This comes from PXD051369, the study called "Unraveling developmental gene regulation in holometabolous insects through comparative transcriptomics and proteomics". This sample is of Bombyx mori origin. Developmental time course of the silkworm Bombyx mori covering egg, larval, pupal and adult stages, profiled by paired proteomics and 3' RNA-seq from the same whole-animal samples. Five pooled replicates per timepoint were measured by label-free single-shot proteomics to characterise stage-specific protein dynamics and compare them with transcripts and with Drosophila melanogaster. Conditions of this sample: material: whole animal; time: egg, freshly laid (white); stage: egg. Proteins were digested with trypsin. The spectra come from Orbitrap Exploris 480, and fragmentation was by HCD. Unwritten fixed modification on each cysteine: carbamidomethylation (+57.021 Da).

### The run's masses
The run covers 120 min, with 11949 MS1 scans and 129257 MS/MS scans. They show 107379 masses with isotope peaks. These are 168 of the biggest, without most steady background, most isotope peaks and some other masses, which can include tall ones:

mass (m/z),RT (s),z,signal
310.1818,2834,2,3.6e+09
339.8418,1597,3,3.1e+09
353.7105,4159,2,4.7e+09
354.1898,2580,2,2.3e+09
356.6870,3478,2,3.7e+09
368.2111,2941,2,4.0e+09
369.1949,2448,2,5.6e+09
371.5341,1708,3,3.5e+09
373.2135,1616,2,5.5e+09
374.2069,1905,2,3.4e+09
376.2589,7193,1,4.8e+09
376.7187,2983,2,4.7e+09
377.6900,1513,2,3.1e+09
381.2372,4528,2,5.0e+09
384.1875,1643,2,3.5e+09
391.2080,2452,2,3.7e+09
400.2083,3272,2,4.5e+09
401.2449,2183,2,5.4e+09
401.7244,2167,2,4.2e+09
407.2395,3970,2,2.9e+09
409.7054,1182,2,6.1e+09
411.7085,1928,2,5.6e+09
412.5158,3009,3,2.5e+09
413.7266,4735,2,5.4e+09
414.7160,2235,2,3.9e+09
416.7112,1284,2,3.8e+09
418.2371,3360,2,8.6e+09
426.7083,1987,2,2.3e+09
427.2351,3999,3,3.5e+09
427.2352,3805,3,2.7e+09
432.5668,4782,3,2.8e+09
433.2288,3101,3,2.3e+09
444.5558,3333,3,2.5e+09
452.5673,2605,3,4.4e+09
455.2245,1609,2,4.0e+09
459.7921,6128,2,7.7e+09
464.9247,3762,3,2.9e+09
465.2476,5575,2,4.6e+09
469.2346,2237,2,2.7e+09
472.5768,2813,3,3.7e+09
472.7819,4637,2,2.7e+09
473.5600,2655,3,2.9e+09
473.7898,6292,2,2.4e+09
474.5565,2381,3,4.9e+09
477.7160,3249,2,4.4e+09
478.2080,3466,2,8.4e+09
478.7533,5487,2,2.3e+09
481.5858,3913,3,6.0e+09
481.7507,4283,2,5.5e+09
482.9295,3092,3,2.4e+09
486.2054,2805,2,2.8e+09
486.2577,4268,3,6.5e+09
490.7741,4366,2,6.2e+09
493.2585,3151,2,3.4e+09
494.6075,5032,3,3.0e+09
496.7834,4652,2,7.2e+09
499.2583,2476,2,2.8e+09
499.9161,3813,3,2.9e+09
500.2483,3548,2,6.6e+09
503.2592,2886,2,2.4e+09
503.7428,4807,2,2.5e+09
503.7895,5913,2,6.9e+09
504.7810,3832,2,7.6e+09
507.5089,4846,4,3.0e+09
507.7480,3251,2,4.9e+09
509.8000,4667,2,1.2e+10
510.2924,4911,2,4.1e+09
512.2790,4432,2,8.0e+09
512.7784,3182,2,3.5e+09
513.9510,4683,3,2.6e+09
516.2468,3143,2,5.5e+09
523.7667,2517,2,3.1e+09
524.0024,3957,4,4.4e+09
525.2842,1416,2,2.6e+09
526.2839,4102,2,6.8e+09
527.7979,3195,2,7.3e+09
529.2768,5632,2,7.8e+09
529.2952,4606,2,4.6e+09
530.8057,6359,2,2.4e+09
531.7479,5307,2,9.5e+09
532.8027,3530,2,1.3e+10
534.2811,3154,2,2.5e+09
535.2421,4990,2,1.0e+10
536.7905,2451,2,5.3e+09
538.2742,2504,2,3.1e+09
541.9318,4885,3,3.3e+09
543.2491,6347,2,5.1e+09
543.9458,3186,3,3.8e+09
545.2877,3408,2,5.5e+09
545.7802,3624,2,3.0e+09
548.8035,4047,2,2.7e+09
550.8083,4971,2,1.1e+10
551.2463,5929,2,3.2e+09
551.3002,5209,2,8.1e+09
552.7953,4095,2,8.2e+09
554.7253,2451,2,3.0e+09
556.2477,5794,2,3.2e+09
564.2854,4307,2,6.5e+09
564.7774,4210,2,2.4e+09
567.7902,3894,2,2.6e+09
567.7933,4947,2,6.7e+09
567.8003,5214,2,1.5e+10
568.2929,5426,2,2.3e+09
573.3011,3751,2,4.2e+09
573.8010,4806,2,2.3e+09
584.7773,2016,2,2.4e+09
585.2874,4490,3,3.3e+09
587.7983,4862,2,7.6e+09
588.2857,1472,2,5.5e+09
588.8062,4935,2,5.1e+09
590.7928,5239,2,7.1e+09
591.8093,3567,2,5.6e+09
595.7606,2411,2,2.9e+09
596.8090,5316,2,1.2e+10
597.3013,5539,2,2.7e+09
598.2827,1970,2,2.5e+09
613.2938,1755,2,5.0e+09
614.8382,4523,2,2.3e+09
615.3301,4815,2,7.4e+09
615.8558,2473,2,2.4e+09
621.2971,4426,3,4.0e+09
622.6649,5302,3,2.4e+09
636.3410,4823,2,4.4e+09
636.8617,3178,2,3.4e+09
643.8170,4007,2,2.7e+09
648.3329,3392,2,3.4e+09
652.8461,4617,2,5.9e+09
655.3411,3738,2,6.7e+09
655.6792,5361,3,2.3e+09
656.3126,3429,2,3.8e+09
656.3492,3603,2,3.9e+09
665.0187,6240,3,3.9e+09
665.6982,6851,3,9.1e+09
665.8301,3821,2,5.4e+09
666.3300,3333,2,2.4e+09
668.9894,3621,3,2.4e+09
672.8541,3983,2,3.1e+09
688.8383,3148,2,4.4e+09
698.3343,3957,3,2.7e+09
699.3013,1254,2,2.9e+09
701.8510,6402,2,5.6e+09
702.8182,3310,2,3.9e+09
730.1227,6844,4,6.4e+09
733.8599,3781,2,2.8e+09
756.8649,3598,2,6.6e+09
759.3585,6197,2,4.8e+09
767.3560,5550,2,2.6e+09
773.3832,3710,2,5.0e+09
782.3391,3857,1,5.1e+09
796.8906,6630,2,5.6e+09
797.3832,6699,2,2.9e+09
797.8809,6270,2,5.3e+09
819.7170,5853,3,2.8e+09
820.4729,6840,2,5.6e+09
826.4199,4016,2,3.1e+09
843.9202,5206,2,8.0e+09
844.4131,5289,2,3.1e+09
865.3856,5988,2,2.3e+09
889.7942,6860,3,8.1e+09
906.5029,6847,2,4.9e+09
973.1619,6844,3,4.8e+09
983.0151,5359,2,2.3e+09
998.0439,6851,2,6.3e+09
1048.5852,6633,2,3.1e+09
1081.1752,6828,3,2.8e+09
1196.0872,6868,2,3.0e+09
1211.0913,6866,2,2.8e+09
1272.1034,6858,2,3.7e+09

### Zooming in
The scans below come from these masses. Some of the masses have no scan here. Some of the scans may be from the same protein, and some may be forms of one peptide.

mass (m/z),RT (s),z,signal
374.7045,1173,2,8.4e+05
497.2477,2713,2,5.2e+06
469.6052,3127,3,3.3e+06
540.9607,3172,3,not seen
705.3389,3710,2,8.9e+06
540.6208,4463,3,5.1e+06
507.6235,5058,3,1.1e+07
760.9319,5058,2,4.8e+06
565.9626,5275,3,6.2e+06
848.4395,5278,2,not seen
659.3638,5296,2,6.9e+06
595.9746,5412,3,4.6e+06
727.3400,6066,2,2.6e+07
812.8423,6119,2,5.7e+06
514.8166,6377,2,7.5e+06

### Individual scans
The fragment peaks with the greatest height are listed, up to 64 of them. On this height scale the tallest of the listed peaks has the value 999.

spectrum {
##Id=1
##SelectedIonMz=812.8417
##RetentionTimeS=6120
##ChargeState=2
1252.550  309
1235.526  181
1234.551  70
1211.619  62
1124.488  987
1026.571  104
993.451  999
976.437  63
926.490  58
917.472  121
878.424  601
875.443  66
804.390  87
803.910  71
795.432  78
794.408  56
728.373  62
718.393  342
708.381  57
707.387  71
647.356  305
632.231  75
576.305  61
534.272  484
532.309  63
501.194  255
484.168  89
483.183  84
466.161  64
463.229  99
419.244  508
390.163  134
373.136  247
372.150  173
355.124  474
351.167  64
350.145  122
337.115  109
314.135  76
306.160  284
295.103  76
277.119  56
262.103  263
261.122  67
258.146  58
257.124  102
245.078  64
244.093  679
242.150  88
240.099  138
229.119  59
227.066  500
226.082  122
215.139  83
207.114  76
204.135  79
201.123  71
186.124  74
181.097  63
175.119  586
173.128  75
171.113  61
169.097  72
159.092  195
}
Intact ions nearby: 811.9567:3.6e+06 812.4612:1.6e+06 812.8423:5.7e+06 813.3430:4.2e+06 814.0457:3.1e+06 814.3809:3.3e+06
Sequence: (+42.01)-SDQQMDCALDLMR
Certainty: 99%
Marked peaks: y1 (175.119), internal LD-CO (201.123), b2-H2O (227.066), internal LD (229.119), internal DQ (244.093), b2 (245.078), internal QQ (257.124), y2 (306.160), b3-H2O (355.124), internal DQQ (372.150), b3 (373.136), y3 (419.244), b4-H2O (483.183), b4-NH3 (484.168), b4 (501.194), y4 (534.272), b5 (632.231), y5 (647.356), y6 (718.393), y7 (878.424), y8 (993.451), y9 (1124.488), y10-H2O (1234.551), y10-NH3 (1235.526), y10 (1252.550)

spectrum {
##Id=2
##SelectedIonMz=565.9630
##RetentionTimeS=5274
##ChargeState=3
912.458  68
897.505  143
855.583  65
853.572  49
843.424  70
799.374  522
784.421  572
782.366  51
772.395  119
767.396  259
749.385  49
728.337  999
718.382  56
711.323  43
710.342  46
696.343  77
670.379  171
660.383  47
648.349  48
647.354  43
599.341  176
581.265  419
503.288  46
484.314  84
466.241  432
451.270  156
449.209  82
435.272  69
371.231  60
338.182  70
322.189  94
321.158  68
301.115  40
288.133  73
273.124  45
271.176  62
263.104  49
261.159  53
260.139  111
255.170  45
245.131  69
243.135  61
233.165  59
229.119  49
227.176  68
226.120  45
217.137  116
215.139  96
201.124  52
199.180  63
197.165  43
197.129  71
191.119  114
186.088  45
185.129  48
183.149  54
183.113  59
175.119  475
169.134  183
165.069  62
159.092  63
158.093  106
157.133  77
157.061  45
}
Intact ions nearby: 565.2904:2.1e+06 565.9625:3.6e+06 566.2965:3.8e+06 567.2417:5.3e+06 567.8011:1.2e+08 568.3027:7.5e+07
Sequence: KLEIDANLAFDQYR
Certainty: 99%
Marked peaks: internal LA-CO (157.133), y1-NH3 (158.093), y1 (175.119), internal LA (185.129), internal AN (186.088), internal ID-CO (201.124), internal LE-CO (215.139), internal ID (229.119), internal LE (243.135), internal FD (263.104), internal DAN (301.115), y2-NH3 (321.158), y2 (338.182), b3 (371.231), y3 (466.241), b4 (484.314), y4 (581.265), b5 (599.341), b6 (670.379), y5 (728.337), b7-NH3 (767.396), b7 (784.421), y6 (799.374), b8 (897.505), y7 (912.458)

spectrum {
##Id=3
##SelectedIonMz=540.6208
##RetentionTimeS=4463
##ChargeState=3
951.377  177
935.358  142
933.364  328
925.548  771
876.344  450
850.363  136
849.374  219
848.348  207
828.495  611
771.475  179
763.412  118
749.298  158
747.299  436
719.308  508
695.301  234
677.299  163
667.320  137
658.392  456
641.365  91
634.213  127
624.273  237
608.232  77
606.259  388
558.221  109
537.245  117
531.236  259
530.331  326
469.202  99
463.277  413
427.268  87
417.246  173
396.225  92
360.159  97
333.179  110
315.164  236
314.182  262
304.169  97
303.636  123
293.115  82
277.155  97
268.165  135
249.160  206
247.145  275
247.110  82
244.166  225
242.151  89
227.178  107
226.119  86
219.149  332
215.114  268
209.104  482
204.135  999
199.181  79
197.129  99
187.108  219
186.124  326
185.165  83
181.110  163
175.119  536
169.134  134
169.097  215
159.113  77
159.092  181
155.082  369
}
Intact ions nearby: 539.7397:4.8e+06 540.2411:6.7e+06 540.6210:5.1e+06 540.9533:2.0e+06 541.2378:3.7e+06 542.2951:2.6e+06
Sequence: HAPSSGSAPGLQLLER
Certainty: 99%
Marked peaks: y1 (175.119), a2 (181.110), b2 (209.104), internal APG (226.119), internal PGL (268.165), b7-H2O 2+ (303.636), internal PGLQ (396.225), y3 (417.246), y8 2+ (463.277), y4 (530.331), b6 (537.245), b7-H2O (606.259), b7 (624.273), y5-NH3 (641.365), y5 (658.392), b8-H2O (677.299), y6 (771.475), y7 (828.495), y8 (925.548)

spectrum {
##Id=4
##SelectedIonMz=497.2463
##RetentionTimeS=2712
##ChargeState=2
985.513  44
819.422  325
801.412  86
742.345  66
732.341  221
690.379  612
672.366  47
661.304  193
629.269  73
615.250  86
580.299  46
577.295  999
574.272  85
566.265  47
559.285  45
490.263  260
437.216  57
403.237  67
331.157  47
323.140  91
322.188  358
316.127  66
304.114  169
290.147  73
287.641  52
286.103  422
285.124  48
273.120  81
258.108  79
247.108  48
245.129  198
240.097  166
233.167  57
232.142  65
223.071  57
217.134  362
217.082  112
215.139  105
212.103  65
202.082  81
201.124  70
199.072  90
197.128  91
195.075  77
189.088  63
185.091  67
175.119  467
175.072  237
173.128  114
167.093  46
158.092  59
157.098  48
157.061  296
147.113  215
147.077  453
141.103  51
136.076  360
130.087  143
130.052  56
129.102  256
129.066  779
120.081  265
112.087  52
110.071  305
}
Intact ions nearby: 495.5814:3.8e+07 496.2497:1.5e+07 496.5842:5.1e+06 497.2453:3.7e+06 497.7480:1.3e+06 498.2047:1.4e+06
Sequence: SSELSSLDR
Certainty: 99%
Marked peaks: imm. R-NH3 (112.087), a2 (147.077), b2-H2O (157.061), y1-NH3 (158.092), internal LS-CO (173.128), b2 (175.072), y1 (175.119), internal SE-CO (189.088), internal SE-H2O (199.072), internal LS (201.124), internal SE (217.082), y2-NH3 (273.120), b3-H2O (286.103), y2 (290.147), b3 (304.114), y4 (490.263), y5-H2O (559.285), y5 (577.295), y6-H2O (672.366), y6 (690.379), y7-H2O (801.412), y7 (819.422)

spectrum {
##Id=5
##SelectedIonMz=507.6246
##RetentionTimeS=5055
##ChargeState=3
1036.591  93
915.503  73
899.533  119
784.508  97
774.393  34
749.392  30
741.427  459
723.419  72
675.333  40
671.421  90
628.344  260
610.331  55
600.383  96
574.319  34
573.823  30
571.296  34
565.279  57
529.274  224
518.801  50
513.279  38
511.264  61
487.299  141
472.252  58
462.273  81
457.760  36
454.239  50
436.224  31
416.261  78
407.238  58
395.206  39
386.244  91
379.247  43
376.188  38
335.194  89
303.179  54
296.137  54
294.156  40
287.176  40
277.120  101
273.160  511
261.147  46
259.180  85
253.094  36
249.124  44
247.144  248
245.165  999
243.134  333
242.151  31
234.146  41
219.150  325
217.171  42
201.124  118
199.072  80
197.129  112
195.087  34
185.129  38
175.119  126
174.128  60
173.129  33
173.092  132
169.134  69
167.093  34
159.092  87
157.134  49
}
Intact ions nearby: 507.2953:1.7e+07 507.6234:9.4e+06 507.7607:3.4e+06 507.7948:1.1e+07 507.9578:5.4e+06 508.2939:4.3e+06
Sequence: TAALQHDLALALQR
Certainty: 99%
Marked peaks: b2 (173.092), y1 (175.119), y2 (303.179), y3 (416.261), y4 (487.299), y9 2+ (518.801), y10-H2O 2+ (573.823), y10-NH3 2+ (574.319), y5 (600.383), y6 (671.421), y7 (784.508), y8 (899.533), y9 (1036.591)

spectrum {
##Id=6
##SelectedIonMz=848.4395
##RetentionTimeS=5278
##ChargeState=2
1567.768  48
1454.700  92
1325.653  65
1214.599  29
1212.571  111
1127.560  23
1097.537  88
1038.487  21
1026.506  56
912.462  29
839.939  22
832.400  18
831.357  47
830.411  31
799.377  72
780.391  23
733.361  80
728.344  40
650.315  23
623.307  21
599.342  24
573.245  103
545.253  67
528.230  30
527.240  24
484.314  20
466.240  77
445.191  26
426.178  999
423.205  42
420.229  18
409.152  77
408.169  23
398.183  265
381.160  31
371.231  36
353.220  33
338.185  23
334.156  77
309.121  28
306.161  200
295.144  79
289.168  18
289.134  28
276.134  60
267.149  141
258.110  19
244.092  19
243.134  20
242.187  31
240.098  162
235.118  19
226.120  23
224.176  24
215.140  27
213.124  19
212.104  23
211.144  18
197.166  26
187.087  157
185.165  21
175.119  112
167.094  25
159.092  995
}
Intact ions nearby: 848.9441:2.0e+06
The same neutral mass as scan 2, at another charge and at about the same time. Shared peaks include scan 2's b4, b5, y1, y2, y3, y5, y6 and y7.
Sequence: KLEIDANLAFDQYR
Certainty: 99%
Marked peaks: y1 (175.119), b2-H2O (224.176), b2 (242.187), y2 (338.185), b3-H2O (353.220), b3 (371.231), y3 (466.240), b4 (484.314), b5 (599.342), y5 (728.344), y6 (799.377), precursor-NH3 2+ (839.939), y7 (912.462), y8 (1026.506), y9 (1097.537), y10 (1212.571), y11 (1325.653), y12 (1454.700), y13 (1567.768)

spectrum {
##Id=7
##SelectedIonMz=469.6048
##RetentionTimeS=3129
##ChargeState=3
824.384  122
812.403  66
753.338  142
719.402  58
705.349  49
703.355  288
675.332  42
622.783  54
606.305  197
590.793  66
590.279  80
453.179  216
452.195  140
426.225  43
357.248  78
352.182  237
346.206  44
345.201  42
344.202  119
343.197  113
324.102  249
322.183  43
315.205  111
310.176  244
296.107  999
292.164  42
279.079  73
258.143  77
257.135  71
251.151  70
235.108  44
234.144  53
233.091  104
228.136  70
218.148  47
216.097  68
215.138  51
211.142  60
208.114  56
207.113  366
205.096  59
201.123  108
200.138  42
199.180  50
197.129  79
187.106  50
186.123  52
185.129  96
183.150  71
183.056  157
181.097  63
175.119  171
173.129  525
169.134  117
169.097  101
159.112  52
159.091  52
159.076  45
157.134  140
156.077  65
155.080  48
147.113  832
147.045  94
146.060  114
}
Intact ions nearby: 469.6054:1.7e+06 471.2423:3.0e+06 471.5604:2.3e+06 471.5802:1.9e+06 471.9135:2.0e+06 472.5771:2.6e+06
Sequence: not identified

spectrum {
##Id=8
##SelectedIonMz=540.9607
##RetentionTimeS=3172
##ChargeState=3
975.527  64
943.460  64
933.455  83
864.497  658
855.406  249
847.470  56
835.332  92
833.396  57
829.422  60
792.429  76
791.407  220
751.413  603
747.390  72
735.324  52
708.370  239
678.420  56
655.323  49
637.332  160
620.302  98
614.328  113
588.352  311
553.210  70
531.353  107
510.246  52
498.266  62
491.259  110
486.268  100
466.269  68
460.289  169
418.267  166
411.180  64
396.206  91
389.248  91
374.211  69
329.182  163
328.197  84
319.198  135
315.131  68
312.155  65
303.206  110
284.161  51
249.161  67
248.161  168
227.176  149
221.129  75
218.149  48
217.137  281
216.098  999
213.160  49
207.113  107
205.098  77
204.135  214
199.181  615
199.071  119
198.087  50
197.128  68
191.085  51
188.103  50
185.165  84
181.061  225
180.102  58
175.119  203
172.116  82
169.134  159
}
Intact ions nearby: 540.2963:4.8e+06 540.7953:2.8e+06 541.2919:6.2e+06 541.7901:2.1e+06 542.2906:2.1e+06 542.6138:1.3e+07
Sequence: IRSEQTNNFIVATK
Certainty: 90%
Marked peaks: y2 (248.161), y3 (319.198), y4 (418.267), b4 (486.268), y5 (531.353), b5 (614.328), y6 (678.420), b7 (829.422), b8 (943.460)
Apparently also in the isolation window: SQLYQATIR [z=2] - y1 (175.119), b2 (216.098), b3 (329.182), y4 (460.289), y5 (588.352), b5 (620.302), y6 (751.413), y7 (864.497)

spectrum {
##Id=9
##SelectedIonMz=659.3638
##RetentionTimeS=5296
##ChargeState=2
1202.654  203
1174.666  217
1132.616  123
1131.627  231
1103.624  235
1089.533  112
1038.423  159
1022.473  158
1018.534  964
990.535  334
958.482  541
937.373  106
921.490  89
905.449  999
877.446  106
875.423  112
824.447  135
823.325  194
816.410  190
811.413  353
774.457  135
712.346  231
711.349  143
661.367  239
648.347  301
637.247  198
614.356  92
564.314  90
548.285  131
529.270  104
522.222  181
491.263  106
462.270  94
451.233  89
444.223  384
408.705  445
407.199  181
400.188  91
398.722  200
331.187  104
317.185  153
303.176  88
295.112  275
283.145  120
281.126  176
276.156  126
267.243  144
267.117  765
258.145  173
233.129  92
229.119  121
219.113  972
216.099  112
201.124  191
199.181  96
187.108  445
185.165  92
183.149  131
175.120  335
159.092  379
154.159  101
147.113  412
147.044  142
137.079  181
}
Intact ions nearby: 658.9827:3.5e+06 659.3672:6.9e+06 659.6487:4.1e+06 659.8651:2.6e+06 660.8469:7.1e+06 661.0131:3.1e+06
Sequence: RLEGNYTALLAP
Certainty: 55%
Marked peaks: y2 (187.108), b7-H2O 2+ (408.705), b8-H2O 2+ (444.223), b8 (905.449), a9 (990.535), b9 (1018.534), a10 (1103.624), b10 (1131.627), a11 (1174.666), b11 (1202.654)

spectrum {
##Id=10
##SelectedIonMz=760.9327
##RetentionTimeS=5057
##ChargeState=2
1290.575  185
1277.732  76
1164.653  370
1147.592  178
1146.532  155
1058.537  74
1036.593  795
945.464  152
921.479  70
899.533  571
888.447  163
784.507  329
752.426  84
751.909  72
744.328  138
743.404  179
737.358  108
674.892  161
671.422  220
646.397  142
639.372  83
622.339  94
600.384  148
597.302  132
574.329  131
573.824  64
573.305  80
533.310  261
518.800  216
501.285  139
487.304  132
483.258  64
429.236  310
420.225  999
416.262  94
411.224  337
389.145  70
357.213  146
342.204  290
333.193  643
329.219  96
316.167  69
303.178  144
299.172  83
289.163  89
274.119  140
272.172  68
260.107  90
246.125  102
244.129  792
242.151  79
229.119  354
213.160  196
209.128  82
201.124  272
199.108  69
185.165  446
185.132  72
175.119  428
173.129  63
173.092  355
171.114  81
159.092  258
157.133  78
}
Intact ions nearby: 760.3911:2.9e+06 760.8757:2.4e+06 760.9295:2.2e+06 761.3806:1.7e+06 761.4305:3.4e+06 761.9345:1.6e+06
The same neutral mass as scan 5, in a different charge state and at about the same time. Shared peaks include scan 5's y3, y4, y5, y6, y7, y8, y9 and y9 2+.
Sequence: TAALQHDLALALQR
Certainty: 99%
Marked peaks: b2 (173.092), y1 (175.119), internal DL-CO (201.124), internal DL (229.119), internal LQ (242.151), b3 (244.129), y2 (303.178), a4 (329.219), b4 (357.213), y3 (416.262), y4 (487.304), y9 2+ (518.800), y10-H2O 2+ (573.824), y5 (600.384), b6 (622.339), y11 2+ (639.372), y6 (671.422), y12 2+ (674.892), b7 (737.358), precursor-NH3 2+ (752.426), y7 (784.507), y8 (899.533), b9 (921.479), y9 (1036.593), y10 (1164.653), y11 (1277.732)

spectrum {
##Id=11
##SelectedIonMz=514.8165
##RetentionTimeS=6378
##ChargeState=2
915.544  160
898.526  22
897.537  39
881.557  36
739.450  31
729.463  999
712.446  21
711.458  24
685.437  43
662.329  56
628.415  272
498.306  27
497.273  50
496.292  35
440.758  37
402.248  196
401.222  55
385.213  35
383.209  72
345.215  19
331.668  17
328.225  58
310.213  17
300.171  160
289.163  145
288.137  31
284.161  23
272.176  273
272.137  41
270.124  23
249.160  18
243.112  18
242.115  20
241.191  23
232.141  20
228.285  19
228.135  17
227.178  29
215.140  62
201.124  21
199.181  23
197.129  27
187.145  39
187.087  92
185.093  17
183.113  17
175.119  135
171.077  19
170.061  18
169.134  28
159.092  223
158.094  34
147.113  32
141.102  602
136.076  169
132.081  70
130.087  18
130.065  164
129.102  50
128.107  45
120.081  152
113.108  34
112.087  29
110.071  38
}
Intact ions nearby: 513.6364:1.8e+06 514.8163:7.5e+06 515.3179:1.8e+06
Sequence: IWTLLLGGR
Certainty: 99%
Marked peaks: imm. R-NH3 (112.087), y1-NH3 (158.094), imm. W (159.092), y1 (175.119), internal TL-CO (187.145), internal TL-H2O (197.129), internal LL-CO (199.181), internal TL (215.140), internal LL (227.178), internal LGG (228.135), y2 (232.141), internal WT-H2O (270.124), y3-NH3 (272.137), a2 (272.176), internal WT (288.137), y3 (289.163), b2 (300.171), internal TLL-H2O (310.213), internal TLL (328.225), b3-H2O (383.209), b3 (401.222), y4 (402.248), b4-H2O (496.292), y5-NH3 (498.306), y6 (628.415), y7-H2O (711.458), y7 (729.463), y8-H2O (897.537), y8-NH3 (898.526), y8 (915.544)

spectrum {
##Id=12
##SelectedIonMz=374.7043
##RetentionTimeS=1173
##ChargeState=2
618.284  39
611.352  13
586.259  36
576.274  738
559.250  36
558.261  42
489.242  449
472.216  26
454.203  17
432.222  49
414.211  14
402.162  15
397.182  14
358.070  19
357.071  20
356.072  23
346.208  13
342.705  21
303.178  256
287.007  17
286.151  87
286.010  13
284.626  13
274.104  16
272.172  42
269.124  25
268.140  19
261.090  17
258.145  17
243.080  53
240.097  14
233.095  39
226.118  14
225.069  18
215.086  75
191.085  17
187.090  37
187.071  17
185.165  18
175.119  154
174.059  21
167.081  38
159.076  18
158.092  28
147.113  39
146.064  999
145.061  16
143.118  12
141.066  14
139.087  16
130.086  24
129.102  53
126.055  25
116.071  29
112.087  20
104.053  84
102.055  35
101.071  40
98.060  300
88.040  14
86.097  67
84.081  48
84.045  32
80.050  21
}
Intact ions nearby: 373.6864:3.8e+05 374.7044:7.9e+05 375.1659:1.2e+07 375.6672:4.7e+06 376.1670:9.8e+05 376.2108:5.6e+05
Sequence: M(+15.99)AAIAQK
Certainty: 80%
Marked peaks: imm. Q-NH3 (84.045), imm. K-NH3 (84.081), imm. L/I (86.097), imm. Q (101.071), imm. M (104.053), y1-H2O (129.102), y1-NH3 (130.086), y1 (147.113), a2 (191.085), b3-CH4SO (226.118), y2-NH3 (258.145), precursor-CH4SO 2+ (342.705), y3 (346.208)

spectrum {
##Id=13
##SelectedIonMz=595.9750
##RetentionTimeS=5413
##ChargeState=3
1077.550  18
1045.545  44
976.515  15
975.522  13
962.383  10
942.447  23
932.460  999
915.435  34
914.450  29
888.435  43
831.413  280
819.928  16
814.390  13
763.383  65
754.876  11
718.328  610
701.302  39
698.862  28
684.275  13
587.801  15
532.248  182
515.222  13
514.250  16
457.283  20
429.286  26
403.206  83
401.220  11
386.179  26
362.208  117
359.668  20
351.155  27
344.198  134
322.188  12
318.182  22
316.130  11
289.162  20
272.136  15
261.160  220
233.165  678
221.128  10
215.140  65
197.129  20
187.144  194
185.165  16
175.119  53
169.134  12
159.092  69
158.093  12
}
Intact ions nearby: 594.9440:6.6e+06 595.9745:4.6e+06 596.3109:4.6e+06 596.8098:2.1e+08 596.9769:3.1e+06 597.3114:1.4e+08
Sequence: FIEYRPQTGSWVFR
Certainty: 90%
Marked peaks: y1-NH3 (158.093), imm. W (159.092), y1 (175.119), a2 (233.165), b2 (261.160), y2 (322.188), a3 (362.208), y11 2+ (698.862), y12-NH3 2+ (754.876), y12 2+ (763.383), y13 2+ (819.928), y9 (1077.550)
Apparently also in the isolation window: FITLWENNR [z=2] - y2 (289.162), y3 (403.206), y4 (532.248), y5 (718.328), y6 (831.413), y7 (932.460), y8 (1045.545)

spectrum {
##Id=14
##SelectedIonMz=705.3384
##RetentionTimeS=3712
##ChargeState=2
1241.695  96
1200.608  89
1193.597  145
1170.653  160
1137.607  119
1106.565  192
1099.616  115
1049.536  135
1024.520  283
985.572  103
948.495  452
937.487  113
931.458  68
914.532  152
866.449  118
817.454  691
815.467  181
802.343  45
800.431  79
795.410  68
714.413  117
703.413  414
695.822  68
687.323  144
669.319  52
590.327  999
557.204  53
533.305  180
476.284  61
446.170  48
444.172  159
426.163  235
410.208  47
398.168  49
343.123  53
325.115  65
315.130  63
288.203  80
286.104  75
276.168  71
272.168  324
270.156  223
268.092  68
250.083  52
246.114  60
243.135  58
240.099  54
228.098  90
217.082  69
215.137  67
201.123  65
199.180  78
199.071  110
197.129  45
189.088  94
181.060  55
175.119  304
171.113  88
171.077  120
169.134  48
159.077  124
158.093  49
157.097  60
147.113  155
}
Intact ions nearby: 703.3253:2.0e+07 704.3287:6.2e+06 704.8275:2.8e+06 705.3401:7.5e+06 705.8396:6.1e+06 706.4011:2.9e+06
Sequence: ESSGTMNLGGSLTR
Certainty: 99%
Marked peaks: y1-NH3 (158.093), internal GT (159.077), internal LG (171.113), y1 (175.119), a2 (189.088), internal LT-H2O (197.129), b2-H2O (199.071), internal SL (201.123), internal LT (215.137), b2 (217.082), y2 (276.168), b3-H2O (286.104), b4-H2O (343.123), b5-H2O (444.172), y4 (476.284), y5 (533.305), y6 (590.327), y7 (703.413), y8-NH3 (800.431), b8-H2O (802.343), y8 (817.454), y9 (948.495), y10 (1049.536), y11 (1106.565), y12 (1193.597)

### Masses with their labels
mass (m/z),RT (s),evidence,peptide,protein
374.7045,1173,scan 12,M(+15.99)AAIAQK (uncertain),"Stathmin (A0A8R2C7C4), if the peptide is right"
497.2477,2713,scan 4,SSELSSLDR,Nuclear pore complex protein Nup98-Nup96 (A0A8R2LZA8)
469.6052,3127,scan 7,unknown,-
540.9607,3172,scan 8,IRSEQTNNFIVATK,Stathmin (A0A8R2C7C4)
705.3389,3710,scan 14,ESSGTMNLGGSLTR,F-actin-capping protein subunit beta (Q1HPW1)
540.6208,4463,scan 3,HAPSSGSAPGLQLLER,Nuclear pore complex protein Nup98-Nup96 (A0A8R2LZA8)
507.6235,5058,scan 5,TAALQHDLALALQR,F-actin-capping protein subunit beta (Q1HPW1)
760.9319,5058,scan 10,TAALQHDLALALQR,F-actin-capping protein subunit beta (Q1HPW1)
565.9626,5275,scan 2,KLEIDANLAFDQYR,F-actin-capping protein subunit beta (Q1HPW1)
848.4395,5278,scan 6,KLEIDANLAFDQYR,F-actin-capping protein subunit beta (Q1HPW1)
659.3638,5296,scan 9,RLEGNYTALLAP (uncertain),"Nuclear pore complex protein Nup98-Nup96 (A0A8R2LZA8), if the peptide is right"
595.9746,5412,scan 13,FIEYRPQTGSWVFR,Nuclear pore complex protein Nup98-Nup96 (A0A8R2LZA8)
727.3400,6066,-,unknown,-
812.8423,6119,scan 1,(+42.01)-SDQQMDCALDLMR,F-actin-capping protein subunit beta (Q1HPW1)
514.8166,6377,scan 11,IWTLLLGGR,Nuclear pore complex protein Nup98-Nup96 (A0A8R2LZA8)

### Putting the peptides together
- Scans 1, 2, 5, 6, 10 and 14: 4 peptides of F-actin-capping protein subunit beta (732972, Q1HPW1). These scans cover residues 2-14, 95-108, 182-195 and 255-268 of its 275 residues.
- Scans 3, 4, 11 and 13: 4 peptides of Nuclear pore complex protein Nup98-Nup96 (A0A8R2LZA8). These scans cover residues 917-930, 1200-1208, 1371-1379 and 1611-1626 of its 1823 residues. Scan 9 may belong here too.